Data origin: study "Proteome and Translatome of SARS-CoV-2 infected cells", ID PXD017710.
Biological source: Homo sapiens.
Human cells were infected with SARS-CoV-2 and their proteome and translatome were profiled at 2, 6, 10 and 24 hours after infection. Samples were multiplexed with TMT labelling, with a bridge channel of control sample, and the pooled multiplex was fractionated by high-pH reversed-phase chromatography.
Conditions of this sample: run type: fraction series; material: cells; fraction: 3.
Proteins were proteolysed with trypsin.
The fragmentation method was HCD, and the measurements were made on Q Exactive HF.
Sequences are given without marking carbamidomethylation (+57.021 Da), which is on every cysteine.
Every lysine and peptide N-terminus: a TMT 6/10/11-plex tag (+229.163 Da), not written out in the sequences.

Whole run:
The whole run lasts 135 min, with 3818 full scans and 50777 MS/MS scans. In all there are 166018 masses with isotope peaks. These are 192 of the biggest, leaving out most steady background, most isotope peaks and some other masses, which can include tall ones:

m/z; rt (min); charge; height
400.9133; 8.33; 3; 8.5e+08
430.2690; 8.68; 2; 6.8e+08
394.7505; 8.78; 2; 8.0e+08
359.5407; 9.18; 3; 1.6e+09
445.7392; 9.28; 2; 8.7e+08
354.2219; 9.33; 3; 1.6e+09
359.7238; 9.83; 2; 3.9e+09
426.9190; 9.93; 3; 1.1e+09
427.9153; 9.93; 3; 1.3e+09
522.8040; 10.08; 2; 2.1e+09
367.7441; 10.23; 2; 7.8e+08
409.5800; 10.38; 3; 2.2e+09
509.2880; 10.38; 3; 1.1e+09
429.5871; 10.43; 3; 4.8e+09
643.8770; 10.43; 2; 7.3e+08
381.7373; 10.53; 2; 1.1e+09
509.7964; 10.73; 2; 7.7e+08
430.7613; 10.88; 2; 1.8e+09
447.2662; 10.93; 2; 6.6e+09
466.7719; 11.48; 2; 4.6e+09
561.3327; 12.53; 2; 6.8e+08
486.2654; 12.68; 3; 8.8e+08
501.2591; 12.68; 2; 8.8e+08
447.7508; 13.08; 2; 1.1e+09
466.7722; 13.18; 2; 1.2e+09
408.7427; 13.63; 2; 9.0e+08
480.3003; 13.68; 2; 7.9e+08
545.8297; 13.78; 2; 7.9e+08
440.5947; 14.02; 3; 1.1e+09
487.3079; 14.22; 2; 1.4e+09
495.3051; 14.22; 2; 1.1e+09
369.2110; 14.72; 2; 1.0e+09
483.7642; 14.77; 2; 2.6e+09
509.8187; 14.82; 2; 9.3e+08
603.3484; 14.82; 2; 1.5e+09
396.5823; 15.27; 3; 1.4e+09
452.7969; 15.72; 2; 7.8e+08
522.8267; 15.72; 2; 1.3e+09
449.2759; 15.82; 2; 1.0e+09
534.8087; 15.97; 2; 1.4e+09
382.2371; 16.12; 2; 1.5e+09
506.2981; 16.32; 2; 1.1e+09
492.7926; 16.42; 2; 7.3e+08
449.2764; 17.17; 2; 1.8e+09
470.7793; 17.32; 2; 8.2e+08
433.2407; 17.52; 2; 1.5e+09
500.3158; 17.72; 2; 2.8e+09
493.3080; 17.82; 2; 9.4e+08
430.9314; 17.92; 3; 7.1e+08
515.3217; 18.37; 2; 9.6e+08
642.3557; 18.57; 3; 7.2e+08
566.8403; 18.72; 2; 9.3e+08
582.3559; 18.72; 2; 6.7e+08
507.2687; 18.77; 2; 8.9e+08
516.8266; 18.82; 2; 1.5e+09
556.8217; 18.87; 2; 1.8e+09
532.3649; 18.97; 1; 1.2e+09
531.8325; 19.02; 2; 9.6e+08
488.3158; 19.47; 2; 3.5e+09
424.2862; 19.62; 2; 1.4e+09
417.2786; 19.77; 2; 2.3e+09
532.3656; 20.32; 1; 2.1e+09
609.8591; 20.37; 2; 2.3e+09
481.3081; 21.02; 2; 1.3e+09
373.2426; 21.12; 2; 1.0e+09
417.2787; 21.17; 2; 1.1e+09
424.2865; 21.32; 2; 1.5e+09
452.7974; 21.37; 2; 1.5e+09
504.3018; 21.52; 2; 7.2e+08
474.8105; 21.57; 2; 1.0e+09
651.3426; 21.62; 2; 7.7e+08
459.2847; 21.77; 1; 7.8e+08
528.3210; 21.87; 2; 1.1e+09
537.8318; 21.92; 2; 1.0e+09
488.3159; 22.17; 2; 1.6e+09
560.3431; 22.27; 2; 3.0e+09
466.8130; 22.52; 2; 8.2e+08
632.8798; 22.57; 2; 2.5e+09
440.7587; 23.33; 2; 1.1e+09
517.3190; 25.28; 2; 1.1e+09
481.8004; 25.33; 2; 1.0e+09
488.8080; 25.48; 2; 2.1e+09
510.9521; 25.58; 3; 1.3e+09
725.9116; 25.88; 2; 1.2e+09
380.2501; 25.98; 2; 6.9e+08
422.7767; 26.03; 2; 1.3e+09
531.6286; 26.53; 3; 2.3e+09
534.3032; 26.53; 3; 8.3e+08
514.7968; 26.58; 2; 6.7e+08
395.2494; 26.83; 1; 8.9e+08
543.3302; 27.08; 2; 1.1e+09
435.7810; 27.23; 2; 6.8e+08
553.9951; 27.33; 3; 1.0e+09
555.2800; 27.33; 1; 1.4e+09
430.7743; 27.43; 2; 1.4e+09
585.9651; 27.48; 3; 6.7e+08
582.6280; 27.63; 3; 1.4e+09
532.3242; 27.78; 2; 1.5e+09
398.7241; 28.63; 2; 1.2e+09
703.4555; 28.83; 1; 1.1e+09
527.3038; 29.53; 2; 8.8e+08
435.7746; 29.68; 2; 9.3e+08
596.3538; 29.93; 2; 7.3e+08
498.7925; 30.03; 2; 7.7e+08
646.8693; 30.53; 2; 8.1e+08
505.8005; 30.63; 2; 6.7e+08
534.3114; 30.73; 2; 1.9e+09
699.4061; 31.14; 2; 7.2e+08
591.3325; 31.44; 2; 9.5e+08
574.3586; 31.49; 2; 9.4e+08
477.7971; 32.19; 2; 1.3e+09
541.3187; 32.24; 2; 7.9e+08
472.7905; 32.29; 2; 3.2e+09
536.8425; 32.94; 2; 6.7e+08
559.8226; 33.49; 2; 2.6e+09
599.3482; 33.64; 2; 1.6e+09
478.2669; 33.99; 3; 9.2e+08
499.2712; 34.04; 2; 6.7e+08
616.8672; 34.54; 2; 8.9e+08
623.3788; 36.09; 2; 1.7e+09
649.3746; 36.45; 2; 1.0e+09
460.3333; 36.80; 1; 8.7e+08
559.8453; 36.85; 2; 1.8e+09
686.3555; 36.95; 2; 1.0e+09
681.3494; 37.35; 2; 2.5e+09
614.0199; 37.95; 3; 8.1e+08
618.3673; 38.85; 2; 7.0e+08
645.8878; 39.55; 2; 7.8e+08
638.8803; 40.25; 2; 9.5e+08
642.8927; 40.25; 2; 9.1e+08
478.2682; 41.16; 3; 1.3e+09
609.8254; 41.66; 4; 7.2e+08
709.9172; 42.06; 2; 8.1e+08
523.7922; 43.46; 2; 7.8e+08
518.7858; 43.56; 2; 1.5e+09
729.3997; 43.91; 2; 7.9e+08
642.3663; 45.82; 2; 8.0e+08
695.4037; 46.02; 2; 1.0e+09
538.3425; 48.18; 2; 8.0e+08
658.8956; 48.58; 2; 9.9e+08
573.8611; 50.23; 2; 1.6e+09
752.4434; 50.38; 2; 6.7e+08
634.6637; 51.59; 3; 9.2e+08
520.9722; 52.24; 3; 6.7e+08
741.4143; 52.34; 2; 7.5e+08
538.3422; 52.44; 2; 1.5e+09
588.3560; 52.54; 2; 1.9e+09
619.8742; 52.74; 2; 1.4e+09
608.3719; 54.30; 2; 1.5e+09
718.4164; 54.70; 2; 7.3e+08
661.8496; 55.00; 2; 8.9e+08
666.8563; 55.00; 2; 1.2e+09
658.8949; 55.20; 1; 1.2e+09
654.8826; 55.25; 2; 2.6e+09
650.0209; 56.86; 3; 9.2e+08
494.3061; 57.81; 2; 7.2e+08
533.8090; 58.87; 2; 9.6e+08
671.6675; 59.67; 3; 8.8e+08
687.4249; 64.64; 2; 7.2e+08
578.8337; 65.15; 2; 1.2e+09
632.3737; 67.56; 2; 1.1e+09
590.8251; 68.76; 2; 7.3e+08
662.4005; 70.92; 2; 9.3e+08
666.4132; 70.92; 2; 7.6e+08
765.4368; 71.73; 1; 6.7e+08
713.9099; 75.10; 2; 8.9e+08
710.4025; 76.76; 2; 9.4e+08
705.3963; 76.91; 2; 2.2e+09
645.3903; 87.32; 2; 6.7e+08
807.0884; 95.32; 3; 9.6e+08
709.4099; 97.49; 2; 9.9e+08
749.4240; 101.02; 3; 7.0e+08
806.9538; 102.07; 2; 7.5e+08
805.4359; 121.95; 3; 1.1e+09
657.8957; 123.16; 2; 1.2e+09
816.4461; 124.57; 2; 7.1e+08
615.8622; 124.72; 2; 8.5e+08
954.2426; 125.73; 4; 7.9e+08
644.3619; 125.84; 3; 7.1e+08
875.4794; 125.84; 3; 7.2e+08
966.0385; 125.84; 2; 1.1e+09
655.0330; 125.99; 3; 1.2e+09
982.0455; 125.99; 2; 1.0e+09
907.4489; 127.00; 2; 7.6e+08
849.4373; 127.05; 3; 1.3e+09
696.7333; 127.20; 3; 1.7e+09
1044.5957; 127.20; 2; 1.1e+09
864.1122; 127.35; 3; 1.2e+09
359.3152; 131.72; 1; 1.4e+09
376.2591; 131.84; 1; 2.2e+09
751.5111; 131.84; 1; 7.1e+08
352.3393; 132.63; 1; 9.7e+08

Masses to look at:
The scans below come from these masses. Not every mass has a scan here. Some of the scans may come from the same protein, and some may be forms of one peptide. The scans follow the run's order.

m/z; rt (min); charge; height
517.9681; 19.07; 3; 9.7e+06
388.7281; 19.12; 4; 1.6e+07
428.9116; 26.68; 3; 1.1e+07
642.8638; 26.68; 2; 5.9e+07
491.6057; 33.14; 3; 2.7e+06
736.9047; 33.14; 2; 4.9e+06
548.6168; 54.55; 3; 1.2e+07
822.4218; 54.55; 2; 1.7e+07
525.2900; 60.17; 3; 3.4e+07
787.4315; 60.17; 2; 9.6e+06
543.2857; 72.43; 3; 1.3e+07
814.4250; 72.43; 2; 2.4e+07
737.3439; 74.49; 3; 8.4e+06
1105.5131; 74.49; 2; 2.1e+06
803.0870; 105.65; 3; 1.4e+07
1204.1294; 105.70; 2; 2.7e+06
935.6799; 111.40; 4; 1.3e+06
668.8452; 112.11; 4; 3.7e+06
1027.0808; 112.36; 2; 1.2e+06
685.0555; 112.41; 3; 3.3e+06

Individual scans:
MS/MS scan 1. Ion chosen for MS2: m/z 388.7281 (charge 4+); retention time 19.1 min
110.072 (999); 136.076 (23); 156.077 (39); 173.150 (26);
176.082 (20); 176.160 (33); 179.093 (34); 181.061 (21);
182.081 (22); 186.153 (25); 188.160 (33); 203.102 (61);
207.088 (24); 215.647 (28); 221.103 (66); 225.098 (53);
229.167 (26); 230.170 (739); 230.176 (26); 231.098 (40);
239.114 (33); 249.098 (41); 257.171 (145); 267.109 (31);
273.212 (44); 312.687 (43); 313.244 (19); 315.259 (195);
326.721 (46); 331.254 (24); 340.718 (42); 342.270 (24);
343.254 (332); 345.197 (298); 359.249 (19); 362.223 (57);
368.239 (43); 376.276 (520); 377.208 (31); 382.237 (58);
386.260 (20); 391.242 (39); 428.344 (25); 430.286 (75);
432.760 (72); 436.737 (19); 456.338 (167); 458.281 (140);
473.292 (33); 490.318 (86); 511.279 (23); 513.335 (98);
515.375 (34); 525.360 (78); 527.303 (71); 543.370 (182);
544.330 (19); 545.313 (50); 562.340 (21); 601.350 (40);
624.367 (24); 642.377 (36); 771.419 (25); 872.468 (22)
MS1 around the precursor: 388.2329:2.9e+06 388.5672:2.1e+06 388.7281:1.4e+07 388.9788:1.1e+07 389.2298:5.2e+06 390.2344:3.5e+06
Candidate sequences:
#1 ILSHTEEHK: 99%
Marked peaks:
  376.28 y1
  513.34 y2
  257.17 y2 2+
  642.38 y3
  771.42 y4
  872.47 y5
  436.74 y5 2+
  343.25 b1
  456.34 b2
  543.37 b3
  340.72 b4 2+
  391.24 b5 2+
  359.25 y1-NH3
  624.37 y3-H2O
  312.69 y3-H2O 2+
  377.21 y4-H2O 2+
  525.36 b3-H2O
  382.24 b5-H2O 2+
  511.28 b7-H2O 2+
  315.26 a1
  428.34 a2
  515.38 a3
  203.10 internal TE-CO
  207.09 internal SH-H2O
  221.10 internal HT-H2O
  225.10 internal SH
  231.10 internal TE
  239.11 internal HT
  249.10 internal EH-H2O
  267.11 internal EH
  110.07 H immonium
  230.17 intact tag

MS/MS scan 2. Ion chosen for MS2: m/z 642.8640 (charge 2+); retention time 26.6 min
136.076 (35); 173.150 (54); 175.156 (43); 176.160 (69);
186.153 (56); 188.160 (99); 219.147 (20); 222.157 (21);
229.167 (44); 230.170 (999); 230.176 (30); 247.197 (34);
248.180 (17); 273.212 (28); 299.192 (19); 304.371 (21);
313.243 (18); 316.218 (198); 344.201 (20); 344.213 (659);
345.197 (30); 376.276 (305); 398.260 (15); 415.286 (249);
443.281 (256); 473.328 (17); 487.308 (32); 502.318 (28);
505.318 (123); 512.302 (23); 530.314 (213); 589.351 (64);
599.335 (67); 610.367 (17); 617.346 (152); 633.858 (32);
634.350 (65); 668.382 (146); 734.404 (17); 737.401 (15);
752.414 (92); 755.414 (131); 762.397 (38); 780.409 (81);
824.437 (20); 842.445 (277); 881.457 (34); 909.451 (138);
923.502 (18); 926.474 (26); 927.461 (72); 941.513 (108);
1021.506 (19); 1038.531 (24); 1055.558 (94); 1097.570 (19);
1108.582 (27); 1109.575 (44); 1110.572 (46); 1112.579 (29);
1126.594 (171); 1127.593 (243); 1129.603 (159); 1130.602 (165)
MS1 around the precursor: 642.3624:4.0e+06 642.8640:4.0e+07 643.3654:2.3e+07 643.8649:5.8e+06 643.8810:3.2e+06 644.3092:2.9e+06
Candidate sequences:
#1 NVSSYEK: 99%
Marked peaks:
  376.28 y1
  505.32 y2
  668.38 y3
  755.41 y4
  842.45 y5
  941.51 y6
  344.21 b1
  443.28 b2
  530.31 b3
  617.35 b4
  780.41 b5
  909.45 b6
  487.31 y2-H2O
  737.40 y4-H2O
  824.44 y5-H2O
  923.50 y6-H2O
  512.30 b3-H2O
  599.34 b4-H2O
  762.40 b5-H2O
  316.22 a1
  415.29 a2
  502.32 a3
  589.35 a4
  752.41 a5
  881.46 a6
  633.86 precursor-H2O 2+
  634.35 precursor-NH3 2+
  136.08 Y immonium
  230.17 intact tag

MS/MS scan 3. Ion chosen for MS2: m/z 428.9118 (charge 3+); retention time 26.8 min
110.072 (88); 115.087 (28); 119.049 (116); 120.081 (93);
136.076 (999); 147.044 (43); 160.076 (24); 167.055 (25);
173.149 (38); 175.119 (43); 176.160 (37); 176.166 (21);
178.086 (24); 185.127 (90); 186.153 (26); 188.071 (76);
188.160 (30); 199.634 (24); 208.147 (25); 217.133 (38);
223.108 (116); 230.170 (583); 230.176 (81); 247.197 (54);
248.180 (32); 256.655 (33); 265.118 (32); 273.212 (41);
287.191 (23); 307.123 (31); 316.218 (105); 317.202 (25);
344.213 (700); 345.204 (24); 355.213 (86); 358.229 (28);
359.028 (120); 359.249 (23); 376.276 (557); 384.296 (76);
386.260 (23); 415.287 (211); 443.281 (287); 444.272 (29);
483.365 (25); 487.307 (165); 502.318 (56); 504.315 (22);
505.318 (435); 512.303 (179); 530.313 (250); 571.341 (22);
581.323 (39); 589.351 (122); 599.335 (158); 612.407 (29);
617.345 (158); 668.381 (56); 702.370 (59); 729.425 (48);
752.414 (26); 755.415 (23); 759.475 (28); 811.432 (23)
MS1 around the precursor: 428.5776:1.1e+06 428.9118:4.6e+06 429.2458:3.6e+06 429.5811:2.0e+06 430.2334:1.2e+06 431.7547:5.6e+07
Same neutral mass as scan 2, at another charge and at about the same time. The peaks in common include that scan's b1, b2, b3, b4, y1, y2, y3 and y4.
Candidate sequences:
#1 NVSSYEK: 99%
Marked peaks:
  376.28 y1
  505.32 y2
  668.38 y3
  755.42 y4
  344.21 b1
  443.28 b2
  530.31 b3
  617.35 b4
  359.25 y1-NH3
  487.31 y2-H2O
  512.30 b3-H2O
  599.34 b4-H2O
  316.22 a1
  415.29 a2
  502.32 a3
  589.35 a4
  136.08 Y immonium
  230.17 intact tag

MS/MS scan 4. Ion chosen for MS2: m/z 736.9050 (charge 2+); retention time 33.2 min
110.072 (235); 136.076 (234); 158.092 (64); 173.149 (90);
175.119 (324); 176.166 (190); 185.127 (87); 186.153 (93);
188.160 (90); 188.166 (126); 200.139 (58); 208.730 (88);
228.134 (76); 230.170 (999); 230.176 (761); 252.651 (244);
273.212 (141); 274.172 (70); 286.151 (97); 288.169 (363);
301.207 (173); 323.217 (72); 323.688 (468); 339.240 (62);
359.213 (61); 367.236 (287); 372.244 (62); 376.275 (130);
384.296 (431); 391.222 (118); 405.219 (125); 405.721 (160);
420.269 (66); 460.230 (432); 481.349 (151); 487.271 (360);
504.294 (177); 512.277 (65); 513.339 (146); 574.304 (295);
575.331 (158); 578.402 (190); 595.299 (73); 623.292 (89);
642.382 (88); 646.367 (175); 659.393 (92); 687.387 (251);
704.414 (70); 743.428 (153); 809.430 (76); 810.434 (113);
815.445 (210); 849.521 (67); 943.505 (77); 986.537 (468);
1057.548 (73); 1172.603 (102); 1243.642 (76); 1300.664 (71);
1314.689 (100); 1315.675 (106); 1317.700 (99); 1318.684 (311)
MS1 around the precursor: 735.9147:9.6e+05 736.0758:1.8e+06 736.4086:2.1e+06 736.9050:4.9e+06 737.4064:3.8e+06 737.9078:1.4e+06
Candidate sequences:
#1 AADSLQQNLQR: 99%
Marked peaks:
  175.12 y1
  986.54 y8
  1172.60 y10
  301.21 b1
  372.24 b2
  487.27 b3
  574.30 b4
  687.39 b5
  815.45 b6
  943.51 b7
  1057.55 b8
  158.09 y1-NH3
  286.15 y2-NH3
  273.21 a1
  659.39 a5
  230.17 intact tag

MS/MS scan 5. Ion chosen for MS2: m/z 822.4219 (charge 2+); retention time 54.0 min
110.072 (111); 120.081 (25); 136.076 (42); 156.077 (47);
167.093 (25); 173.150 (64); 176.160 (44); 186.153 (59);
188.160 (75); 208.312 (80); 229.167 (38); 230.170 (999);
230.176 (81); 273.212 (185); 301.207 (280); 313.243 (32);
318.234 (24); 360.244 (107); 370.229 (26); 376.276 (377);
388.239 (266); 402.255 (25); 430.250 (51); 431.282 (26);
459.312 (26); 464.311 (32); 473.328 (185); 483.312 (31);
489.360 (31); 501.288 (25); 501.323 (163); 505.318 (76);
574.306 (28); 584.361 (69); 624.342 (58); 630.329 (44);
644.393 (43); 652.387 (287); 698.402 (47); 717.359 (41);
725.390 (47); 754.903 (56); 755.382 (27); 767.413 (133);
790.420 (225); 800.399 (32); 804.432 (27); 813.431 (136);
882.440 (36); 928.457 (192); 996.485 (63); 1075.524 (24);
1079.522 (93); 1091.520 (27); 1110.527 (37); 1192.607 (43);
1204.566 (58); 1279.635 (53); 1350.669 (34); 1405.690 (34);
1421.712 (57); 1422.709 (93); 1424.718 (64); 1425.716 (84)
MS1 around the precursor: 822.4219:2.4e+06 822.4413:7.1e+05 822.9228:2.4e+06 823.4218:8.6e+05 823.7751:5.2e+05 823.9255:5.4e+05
Candidate sequences:
#1 ASLM[Oxidation]NDDFEK: 99%
Marked peaks:
  376.28 y1
  505.32 y2
  652.39 y3
  767.41 y4
  882.44 y5
  996.49 y6
  301.21 b1
  388.24 b2
  501.32 b3
  1079.52 y7-CH4SO
  1192.61 y8-CH4SO
  1279.64 y9-CH4SO
  370.23 b2-H2O
  483.31 b3-H2O
  584.36 b4-CH4SO
  698.40 b5-CH4SO
  813.43 b6-CH4SO
  928.46 b7-CH4SO
  1075.52 b8-CH4SO
  1204.57 b9-CH4SO
  273.21 a1
  360.24 a2
  473.33 a3
  790.42 precursor-CH4SO 2+
  120.08 F immonium
  230.17 intact tag

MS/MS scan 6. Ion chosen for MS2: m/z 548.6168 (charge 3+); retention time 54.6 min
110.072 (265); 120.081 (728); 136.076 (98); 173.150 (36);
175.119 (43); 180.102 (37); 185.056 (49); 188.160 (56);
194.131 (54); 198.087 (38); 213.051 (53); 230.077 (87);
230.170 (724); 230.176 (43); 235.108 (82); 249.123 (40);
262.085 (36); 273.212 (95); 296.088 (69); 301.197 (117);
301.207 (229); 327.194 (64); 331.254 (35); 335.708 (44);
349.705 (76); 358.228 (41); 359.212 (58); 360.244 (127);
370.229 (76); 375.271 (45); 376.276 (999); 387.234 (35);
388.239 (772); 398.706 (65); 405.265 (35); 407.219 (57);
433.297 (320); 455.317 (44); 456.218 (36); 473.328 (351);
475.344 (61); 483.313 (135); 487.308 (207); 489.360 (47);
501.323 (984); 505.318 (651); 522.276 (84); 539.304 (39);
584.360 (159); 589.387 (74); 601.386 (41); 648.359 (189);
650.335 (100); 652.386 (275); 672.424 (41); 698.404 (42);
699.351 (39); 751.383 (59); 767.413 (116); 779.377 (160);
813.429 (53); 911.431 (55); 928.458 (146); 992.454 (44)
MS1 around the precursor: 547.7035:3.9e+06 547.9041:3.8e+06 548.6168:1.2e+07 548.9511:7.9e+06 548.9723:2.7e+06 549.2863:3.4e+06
The same neutral mass as scan 5, in a different charge state. Recurring here: scan 5's b1, b2, b3, y1, y2, y3 and y4.
Candidate sequences:
#1 ASLM[Oxidation]NDDFEK: 99%
Marked peaks:
  376.28 y1
  505.32 y2
  652.39 y3
  767.41 y4
  301.21 b1
  388.24 b2
  501.32 b3
  648.36 b4
  992.45 b7
  487.31 y2-H2O
  370.23 b2-H2O
  483.31 b3-H2O
  584.36 b4-CH4SO
  698.40 b5-CH4SO
  813.43 b6-CH4SO
  928.46 b7-CH4SO
  273.21 a1
  360.24 a2
  473.33 a3
  230.08 internal ND
  262.09 internal M[Oxidation]N
  120.08 F immonium
  230.17 intact tag

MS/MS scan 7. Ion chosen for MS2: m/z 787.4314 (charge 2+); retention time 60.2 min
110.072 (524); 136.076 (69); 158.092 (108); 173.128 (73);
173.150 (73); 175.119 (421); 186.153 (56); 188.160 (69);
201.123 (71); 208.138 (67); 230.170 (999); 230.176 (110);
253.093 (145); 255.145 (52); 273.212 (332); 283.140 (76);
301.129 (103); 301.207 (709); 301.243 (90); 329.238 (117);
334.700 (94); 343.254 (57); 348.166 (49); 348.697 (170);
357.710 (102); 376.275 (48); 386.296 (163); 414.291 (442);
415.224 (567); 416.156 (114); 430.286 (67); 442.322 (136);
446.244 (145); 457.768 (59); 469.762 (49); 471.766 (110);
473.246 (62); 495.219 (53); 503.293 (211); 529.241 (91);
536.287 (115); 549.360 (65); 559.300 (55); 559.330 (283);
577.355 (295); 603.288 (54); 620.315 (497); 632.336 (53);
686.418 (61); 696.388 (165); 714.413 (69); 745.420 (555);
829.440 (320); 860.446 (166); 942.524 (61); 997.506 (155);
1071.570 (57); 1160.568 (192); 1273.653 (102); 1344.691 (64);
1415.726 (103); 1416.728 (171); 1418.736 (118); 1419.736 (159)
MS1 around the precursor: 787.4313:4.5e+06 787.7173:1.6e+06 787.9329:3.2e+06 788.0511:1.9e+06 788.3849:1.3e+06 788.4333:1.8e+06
Candidate sequences:
#1 AIYHDLEQSIR: 99%
Marked peaks:
  175.12 y1
  503.29 y4
  632.34 y5
  745.42 y6
  860.45 y7
  997.51 y8
  1160.57 y9
  1273.65 y10
  301.21 b1
  414.29 b2
  577.36 b3
  714.41 b4
  829.44 b5
  415.22 b5 2+
  942.52 b6
  471.77 b6 2+
  1071.57 b7
  536.29 b7 2+
  158.09 y1-NH3
  273.21 a1
  386.30 a2
  549.36 a3
  686.42 a4
  173.13 internal SI-CO
  201.12 internal SI
  253.09 internal HD
  301.13 internal YH
  416.16 internal YHD
  495.22 internal HDLE
  529.24 internal IYHD
  110.07 H immonium
  136.08 Y immonium
  230.17 intact tag

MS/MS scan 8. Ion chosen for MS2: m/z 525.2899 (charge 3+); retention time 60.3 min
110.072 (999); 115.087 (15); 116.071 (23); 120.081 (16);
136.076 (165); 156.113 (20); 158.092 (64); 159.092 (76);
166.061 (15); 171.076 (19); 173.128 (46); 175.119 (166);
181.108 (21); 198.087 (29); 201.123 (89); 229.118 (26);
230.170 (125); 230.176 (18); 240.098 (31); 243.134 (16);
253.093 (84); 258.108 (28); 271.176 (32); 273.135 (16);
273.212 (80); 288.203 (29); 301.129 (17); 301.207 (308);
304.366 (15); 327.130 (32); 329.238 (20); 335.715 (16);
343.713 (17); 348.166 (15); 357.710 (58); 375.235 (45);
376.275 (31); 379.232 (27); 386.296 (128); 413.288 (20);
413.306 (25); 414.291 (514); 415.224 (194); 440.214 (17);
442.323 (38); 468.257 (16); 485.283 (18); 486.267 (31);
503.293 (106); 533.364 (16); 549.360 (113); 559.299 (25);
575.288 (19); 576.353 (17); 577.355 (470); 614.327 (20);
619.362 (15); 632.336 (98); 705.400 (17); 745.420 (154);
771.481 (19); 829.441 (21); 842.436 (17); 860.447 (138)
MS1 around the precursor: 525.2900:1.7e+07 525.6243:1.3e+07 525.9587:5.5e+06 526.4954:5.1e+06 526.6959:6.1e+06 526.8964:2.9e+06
Same neutral mass as scan 7, at another charge and at about the same time. Recurring here: scan 7's b3, b5, b5 2+, y1, y4, y5, y6 and y7.
Candidate sequences:
#1 AIYHDLEQSIR: 99%
Marked peaks:
  175.12 y1
  288.20 y2
  375.24 y3
  503.29 y4
  632.34 y5
  745.42 y6
  860.45 y7
  301.21 b1
  414.29 b2
  577.36 b3
  357.71 b4 2+
  829.44 b5
  415.22 b5 2+
  158.09 y1-NH3
  271.18 y2-NH3
  485.28 y4-H2O
  486.27 y4-NH3
  614.33 y5-H2O
  842.44 y7-H2O
  273.21 a1
  386.30 a2
  549.36 a3
  173.13 internal SI-CO
  201.12 internal SI
  229.12 internal DL
  240.10 internal EQ-H2O
  243.13 internal LE
  253.09 internal HD
  258.11 internal EQ
  273.14 internal YH-CO
  301.13 internal YH
  110.07 H immonium
  136.08 Y immonium
  230.17 intact tag

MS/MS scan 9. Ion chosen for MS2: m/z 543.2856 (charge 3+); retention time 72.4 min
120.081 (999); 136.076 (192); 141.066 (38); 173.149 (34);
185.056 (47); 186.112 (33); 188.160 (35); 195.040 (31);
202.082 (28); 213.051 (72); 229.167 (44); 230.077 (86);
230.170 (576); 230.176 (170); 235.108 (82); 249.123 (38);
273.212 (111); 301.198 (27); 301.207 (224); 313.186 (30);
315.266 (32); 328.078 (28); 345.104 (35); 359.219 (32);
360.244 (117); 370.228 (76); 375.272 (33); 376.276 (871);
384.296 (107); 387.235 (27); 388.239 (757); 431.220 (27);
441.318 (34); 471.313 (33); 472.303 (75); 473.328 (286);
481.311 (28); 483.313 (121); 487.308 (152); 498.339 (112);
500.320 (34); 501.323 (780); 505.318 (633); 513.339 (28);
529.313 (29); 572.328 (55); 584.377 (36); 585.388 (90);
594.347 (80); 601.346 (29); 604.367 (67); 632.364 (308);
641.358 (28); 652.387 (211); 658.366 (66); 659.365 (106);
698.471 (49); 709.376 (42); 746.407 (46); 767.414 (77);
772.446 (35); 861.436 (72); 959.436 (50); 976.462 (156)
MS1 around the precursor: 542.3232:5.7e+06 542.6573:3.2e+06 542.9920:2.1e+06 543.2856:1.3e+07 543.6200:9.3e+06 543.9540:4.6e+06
Compared with scan 6, this peptide measures about 15.99 Da lighter. Recurring here: that scan's b1, b2, b3, y1, y2, y3 and y4. Shifted by that mass: that scan's b4 to 632.36, b7 to 976.46.
Candidate sequences:
#1 ASLMNDDFEK: 99%
Marked peaks:
  376.28 y1
  505.32 y2
  652.39 y3
  767.41 y4
  301.21 b1
  388.24 b2
  501.32 b3
  632.36 b4
  746.41 b5
  861.44 b6
  976.46 b7
  487.31 y2-H2O
  370.23 b2-H2O
  483.31 b3-H2O
  959.44 b7-NH3
  273.21 a1
  360.24 a2
  473.33 a3
  604.37 a4
  202.08 internal ND-CO
  230.08 internal ND
  345.10 internal NDD
  120.08 F immonium
  230.17 intact tag

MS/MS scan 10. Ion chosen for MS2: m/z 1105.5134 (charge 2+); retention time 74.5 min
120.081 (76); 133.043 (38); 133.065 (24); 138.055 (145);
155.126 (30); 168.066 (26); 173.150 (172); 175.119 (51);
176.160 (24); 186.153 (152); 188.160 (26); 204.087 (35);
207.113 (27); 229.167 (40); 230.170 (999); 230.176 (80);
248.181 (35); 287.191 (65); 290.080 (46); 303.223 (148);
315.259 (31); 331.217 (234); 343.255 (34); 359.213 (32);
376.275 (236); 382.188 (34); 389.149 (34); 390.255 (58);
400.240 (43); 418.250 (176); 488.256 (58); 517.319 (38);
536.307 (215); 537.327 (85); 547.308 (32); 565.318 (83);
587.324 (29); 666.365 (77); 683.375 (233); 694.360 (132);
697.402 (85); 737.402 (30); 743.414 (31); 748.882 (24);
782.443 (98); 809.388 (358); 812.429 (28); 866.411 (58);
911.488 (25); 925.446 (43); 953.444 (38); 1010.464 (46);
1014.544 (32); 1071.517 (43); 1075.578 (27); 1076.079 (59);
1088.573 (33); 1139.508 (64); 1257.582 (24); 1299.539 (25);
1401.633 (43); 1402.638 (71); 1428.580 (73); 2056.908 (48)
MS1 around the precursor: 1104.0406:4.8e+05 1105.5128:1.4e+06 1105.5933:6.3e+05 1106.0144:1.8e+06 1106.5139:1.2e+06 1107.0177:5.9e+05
Candidate sequences:
#1 TSFEDGSGECEVFCK: 99%
Marked peaks:
  376.28 y1
  536.31 y2
  683.38 y3
  782.44 y4
  911.49 y5
  1071.52 y6
  1257.58 y8
  1401.63 y10
  331.22 b1
  418.25 b2
  565.32 b3
  694.36 b4
  809.39 b5
  866.41 b6
  953.44 b7
  1010.46 b8
  1139.51 b9
  1299.54 b10
  1428.58 b11
  400.24 b2-H2O
  547.31 b3-H2O
  303.22 a1
  390.26 a2
  537.33 a3
  666.37 a4
  925.45 a7
  290.08 internal EC
  389.15 internal CEV
  120.08 F immonium
  133.04 C(cam) immonium
  230.17 intact tag
  1402.64 y10 iso1

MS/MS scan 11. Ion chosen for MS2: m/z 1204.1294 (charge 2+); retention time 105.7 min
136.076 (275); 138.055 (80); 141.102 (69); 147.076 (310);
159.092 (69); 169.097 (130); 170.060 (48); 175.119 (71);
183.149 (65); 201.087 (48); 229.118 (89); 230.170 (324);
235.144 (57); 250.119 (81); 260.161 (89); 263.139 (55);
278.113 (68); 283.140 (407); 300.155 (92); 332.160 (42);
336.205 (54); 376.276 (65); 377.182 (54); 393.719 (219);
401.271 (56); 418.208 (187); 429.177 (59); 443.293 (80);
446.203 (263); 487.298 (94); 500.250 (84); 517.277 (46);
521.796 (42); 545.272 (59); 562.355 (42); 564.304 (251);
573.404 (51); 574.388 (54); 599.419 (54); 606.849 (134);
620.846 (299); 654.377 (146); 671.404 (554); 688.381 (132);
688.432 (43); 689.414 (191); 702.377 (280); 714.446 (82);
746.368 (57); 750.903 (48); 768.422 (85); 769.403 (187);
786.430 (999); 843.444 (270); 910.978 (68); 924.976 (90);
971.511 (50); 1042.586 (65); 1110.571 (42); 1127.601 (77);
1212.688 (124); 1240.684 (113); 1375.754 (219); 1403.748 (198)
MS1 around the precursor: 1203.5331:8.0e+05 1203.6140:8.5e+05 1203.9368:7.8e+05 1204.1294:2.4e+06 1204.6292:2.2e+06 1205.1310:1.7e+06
Candidate sequences:
#1 GRLDN[Deamidated]GQVGLYPANYVEAIQ: 98%
Marked peaks:
  147.08 y1
  260.16 y2
  443.29 b2
  671.40 b4
  786.43 b5
  971.51 b7
  1127.60 b9
  1240.68 b10
  620.85 b10 2+
  1403.75 b11
  702.38 b11 2+
  750.90 b12 2+
  924.98 b15 2+
  654.38 b4-NH3
  768.42 b5-H2O
  769.40 b5-NH3
  1110.57 b9-NH3
  1212.69 a10
  1375.75 a11
  141.10 internal PA-CO
  169.10 internal PA
  201.09 internal EA
  229.12 internal LD
  235.14 internal YV-CO
  250.12 internal NY-CO
  263.14 internal YV
  278.11 internal NY
  283.14 internal PAN
  300.16 internal VEA
  332.16 internal YPA
  377.18 internal NYV
  446.20 internal YPAN
  545.27 internal PANYV
  136.08 Y immonium
  230.17 intact tag

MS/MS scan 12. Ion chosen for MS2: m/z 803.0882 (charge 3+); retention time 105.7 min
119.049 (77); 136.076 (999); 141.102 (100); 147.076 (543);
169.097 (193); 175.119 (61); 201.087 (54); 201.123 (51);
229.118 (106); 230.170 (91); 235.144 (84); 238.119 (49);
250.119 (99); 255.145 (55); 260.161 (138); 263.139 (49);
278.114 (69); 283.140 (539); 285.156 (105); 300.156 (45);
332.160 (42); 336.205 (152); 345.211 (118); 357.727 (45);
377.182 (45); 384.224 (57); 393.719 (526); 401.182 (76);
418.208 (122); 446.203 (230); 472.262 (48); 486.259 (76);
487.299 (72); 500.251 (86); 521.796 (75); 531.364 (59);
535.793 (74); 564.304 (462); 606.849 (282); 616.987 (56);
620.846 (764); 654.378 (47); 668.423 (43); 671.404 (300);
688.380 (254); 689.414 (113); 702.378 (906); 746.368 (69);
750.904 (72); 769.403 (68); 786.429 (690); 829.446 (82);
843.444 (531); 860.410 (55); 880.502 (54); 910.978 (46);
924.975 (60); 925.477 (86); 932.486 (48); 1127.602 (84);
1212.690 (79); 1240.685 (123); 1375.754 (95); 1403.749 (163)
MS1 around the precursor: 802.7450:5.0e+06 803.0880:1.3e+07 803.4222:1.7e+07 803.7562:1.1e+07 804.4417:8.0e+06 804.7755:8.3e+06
Same neutral mass as scan 11, at another charge and at about the same time. The peaks in common include that scan's b10, b10 2+, b11, b11 2+, b12 2+, b15 2+, y1 and y2.
Candidate sequences:
#1 GRLDN[Deamidated]GQVGLYPANYVEAIQ: 99%
Marked peaks:
  147.08 y1
  260.16 y2
  671.40 b4
  336.21 b4 2+
  786.43 b5
  393.72 b5 2+
  843.44 b6
  486.26 b7 2+
  535.79 b8 2+
  1127.60 b9
  564.30 b9 2+
  1240.69 b10
  620.85 b10 2+
  1403.75 b11
  702.38 b11 2+
  750.90 b12 2+
  924.98 b15 2+
  654.38 b4-NH3
  769.40 b5-NH3
  1212.69 a10
  1375.75 a11
  141.10 internal PA-CO
  169.10 internal PA
  201.09 internal EA
  201.12 internal LD-CO
  229.12 internal LD
  235.14 internal YV-CO
  250.12 internal NY-CO
  263.14 internal YV
  278.11 internal NY
  283.14 internal PAN
  285.16 internal GQV
  300.16 internal VEA
  332.16 internal YPA
  377.18 internal NYV
  446.20 internal YPAN
  136.08 Y immonium
  230.17 intact tag
  925.48 b15 2+ iso1

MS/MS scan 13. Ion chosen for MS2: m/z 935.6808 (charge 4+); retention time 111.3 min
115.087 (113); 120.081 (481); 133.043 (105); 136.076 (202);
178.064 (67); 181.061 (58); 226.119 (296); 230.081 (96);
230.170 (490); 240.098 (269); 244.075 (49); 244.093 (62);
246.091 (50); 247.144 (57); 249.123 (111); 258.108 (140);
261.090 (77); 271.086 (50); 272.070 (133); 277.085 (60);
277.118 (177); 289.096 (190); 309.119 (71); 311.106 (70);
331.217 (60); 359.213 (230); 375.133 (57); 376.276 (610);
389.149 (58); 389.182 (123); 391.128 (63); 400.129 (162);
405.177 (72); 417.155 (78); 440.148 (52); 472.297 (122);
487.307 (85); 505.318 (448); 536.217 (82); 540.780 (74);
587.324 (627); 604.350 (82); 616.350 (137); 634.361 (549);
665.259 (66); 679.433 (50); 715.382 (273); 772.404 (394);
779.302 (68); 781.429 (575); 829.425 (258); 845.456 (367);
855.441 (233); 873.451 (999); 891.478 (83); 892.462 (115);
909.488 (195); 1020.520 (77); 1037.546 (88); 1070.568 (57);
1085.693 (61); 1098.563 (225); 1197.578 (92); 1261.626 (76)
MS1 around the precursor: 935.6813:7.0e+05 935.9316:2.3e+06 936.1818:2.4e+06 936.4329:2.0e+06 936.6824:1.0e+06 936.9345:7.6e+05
Candidate sequences:
#1 ELDQGTPQYM[Oxidation]ENMEQVFEQCQQFEEK: 50%
#2 ELDQGTPQYMENM[Oxidation]EQVFEQCQQFEEK: 45%
Too few site-determining ions to place the modification firmly.
Marked peaks for the first candidate:
  376.28 y1
  505.32 y2
  634.36 y3
  781.43 y4
  909.49 y5
  1037.55 y6
  1197.58 y7
  359.21 b1
  472.30 b2
  587.32 b3
  715.38 b4
  772.40 b5
  873.45 b6
  1098.56 b8
  1261.63 b9
  487.31 y2-H2O
  616.35 y3-H2O
  891.48 y5-H2O
  892.46 y5-NH3
  1020.52 y6-NH3
  855.44 b6-H2O
  331.22 a1
  845.46 a6
  1070.57 a8
  226.12 internal PQ
  240.10 internal EQ-H2O
  244.09 internal DQ
  246.09 internal NM
  247.14 internal VF
  249.12 internal FE-CO
  258.11 internal EQ
  261.09 internal ME
  277.09 internal M[Oxidation]E
  277.12 internal FE
  289.10 internal QC
  311.11 internal YM[Oxidation]
  375.13 internal ENM
  389.15 internal MEQ
  389.18 internal PQY
  391.13 internal M[Oxidation]EN
  405.18 internal FEQ
  417.16 internal QCQ
  440.15 internal YM[Oxidation]E
  536.22 internal PQYM[Oxidation]
  665.26 internal PQYM[Oxidation]E
  779.30 internal PQYM[Oxidation]EN
  120.08 F immonium
  133.04 C(cam) immonium
  136.08 Y immonium
  230.17 intact tag

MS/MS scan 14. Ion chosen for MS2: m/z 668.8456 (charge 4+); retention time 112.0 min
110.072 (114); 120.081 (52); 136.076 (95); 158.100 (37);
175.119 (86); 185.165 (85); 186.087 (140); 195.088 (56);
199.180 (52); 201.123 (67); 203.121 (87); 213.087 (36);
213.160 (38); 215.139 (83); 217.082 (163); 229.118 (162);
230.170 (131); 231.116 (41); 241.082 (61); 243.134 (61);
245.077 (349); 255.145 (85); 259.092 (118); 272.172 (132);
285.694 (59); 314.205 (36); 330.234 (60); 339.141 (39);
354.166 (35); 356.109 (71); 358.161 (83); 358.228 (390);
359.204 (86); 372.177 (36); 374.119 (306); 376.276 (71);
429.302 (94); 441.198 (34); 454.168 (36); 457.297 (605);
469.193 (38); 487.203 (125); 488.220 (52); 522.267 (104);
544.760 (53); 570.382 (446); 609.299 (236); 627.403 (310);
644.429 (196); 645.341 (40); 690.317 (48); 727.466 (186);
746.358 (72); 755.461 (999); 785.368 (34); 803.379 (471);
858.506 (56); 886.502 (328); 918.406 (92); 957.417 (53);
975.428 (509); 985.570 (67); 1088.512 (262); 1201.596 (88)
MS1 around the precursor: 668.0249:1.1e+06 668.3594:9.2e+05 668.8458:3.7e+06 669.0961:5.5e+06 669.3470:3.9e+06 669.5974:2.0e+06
Candidate sequences:
#1 QVLGQMVIDEELLGDGHSYSPR: 99%
Marked peaks:
  175.12 y1
  272.17 y2
  359.20 y3
  522.27 y4
  609.30 y5
  746.36 y6
  803.38 y7
  918.41 y8
  975.43 y9
  488.22 y9 2+
  1088.51 y10
  544.76 y10 2+
  1201.60 y11
  358.23 b1
  457.30 b2
  570.38 b3
  627.40 b4
  755.46 b5
  886.50 b6
  985.57 b7
  255.15 y2-NH3
  785.37 y7-H2O
  957.42 y9-H2O
  330.23 a1
  429.30 a2
  727.47 a5
  858.51 a6
  185.17 internal VL-CO
  186.09 internal GQ
  195.09 internal GH
  201.12 internal ID-CO
  203.12 internal MV-CO
  213.16 internal VL
  215.14 internal EL-CO
  217.08 internal DE-CO
  229.12 internal ID
  231.12 internal MV
  241.08 internal EE-H2O
  243.13 internal EL
  245.08 internal DE
  259.09 internal EE
  354.17 internal EEL-H2O
  356.11 internal DEE-H2O
  358.16 internal IDE
  372.18 internal EEL
  374.12 internal DEE
  487.20 internal IDEE
  110.07 H immonium
  136.08 Y immonium
  230.17 intact tag

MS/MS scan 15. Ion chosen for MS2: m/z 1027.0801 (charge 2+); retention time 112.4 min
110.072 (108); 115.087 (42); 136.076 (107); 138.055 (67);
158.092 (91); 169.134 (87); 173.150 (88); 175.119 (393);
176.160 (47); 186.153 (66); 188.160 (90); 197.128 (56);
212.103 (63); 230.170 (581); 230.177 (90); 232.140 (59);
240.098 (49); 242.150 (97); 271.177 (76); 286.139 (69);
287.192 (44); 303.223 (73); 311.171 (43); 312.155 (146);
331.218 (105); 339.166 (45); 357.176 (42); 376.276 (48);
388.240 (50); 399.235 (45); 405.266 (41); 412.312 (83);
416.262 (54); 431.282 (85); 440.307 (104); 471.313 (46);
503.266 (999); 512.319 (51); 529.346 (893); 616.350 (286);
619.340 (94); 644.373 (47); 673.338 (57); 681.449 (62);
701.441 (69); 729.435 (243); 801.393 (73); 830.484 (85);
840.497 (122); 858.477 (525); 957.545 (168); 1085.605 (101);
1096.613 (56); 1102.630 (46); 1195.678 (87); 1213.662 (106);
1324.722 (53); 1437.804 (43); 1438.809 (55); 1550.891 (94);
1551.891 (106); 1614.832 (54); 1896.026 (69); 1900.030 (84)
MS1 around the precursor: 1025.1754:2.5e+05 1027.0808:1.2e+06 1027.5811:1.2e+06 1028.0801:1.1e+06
Candidate sequences:
#1 TGDLLEVQQPVDLGALR: 99%
Marked peaks:
  175.12 y1
  416.26 y4
  529.35 y5
  644.37 y6
  840.50 y8
  1096.61 y10
  1195.68 y11
  1324.72 y12
  1437.80 y13
  1550.89 y14
  331.22 b1
  388.24 b2
  503.27 b3
  616.35 b4
  729.44 b5
  858.48 b6
  957.55 b7
  1085.61 b8
  1213.66 b9
  158.09 y1-NH3
  271.18 y2-NH3
  399.24 y4-NH3
  512.32 y5-NH3
  303.22 a1
  701.44 a5
  830.48 a6
  169.13 internal PV-CO
  197.13 internal PV
  242.15 internal LGA
  286.14 internal GDL
  312.16 internal PVD
  339.17 internal EVQ-H2O
  357.18 internal EVQ
  230.17 intact tag
  1438.81 y13 iso1
  1551.89 y14 iso1

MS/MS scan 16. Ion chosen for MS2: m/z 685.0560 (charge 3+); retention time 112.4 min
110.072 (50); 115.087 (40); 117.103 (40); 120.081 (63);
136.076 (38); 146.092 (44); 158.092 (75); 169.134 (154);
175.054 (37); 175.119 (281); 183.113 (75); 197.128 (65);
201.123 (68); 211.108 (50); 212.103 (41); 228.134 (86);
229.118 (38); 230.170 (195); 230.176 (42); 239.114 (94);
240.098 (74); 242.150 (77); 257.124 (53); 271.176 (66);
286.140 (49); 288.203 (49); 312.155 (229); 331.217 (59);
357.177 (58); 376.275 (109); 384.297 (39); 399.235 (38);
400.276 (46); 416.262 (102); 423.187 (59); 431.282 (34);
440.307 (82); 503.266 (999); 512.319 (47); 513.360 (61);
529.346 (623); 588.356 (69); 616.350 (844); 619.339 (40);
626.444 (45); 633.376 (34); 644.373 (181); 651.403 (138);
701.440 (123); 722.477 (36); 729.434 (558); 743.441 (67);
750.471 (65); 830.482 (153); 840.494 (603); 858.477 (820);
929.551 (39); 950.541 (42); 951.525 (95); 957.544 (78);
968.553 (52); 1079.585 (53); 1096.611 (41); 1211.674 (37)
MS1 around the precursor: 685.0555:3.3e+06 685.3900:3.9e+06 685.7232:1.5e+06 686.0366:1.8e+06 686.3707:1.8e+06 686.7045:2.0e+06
Same neutral mass as scan 15, at another charge and at about the same time. The peaks in common include scan 15's b6, b7, y1, y4, y5, y6, y8 and y10.
Candidate sequences:
#1 TGDLLEVQQPVDLGALR: 99%
Marked peaks:
  175.12 y1
  288.20 y2
  416.26 y4
  529.35 y5
  644.37 y6
  743.44 y7
  840.49 y8
  968.55 y9
  1096.61 y10
  331.22 b1
  503.27 b3
  616.35 b4
  729.43 b5
  858.48 b6
  957.54 b7
  158.09 y1-NH3
  271.18 y2-NH3
  399.24 y4-NH3
  512.32 y5-NH3
  950.54 y9-H2O
  951.53 y9-NH3
  1079.59 y10-NH3
  588.36 a4
  701.44 a5
  830.48 a6
  929.55 a7
  169.13 internal PV-CO
  197.13 internal PV
  201.12 internal DL-CO
  228.13 internal VQ
  229.12 internal DL
  242.15 internal LGA
  257.12 internal QQ
  286.14 internal GDL
  312.16 internal PVD
  357.18 internal EVQ
  230.17 intact tag

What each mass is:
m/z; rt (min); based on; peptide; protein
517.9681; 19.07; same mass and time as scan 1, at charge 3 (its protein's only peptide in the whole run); ILSHTEEHK; HACD2 (rests on one peptide)
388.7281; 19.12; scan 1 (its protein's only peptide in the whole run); ILSHTEEHK; HACD2 (rests on one peptide)
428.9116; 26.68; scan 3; NVSSYEK; PACSIN2
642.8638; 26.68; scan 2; NVSSYEK; PACSIN2
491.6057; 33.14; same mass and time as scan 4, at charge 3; AADSLQQNLQR; KNOP1
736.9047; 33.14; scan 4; AADSLQQNLQR; KNOP1
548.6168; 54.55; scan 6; ASLM[Oxidation]NDDFEK; PACSIN2
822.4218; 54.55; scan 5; ASLM[Oxidation]NDDFEK; PACSIN2
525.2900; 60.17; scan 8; AIYHDLEQSIR; PACSIN2
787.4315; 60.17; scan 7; AIYHDLEQSIR; PACSIN2
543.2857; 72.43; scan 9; ASLMNDDFEK; PACSIN2
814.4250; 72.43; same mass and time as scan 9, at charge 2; ASLMNDDFEK; PACSIN2
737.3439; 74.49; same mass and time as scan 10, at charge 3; TSFEDGSGECEVFCK; HSPA4L
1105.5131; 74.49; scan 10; TSFEDGSGECEVFCK; HSPA4L
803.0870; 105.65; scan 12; GRLDN[Deamidated]GQVGLYPANYVEAIQ; PACSIN2
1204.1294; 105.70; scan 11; GRLDN[Deamidated]GQVGLYPANYVEAIQ; PACSIN2
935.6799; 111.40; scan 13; ELDQGTPQYM[Oxidation]ENMEQVFEQCQQFEEK (site uncertain); PACSIN2
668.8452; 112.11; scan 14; QVLGQMVIDEELLGDGHSYSPR; PSMB4
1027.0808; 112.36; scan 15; TGDLLEVQQPVDLGALR; OPLAH
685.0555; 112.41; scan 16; TGDLLEVQQPVDLGALR; OPLAH

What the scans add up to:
- Scans 2, 3, 5, 6, 7, 8, 9, 11, 12 and 13: 5 peptides of Protein kinase C and casein kinase substrate in neurons protein 2 (PACSIN2, Q9UNF0). These scans cover residues 102-111, 214-239, 265-275, 384-390 and 467-486 of its 486 residues.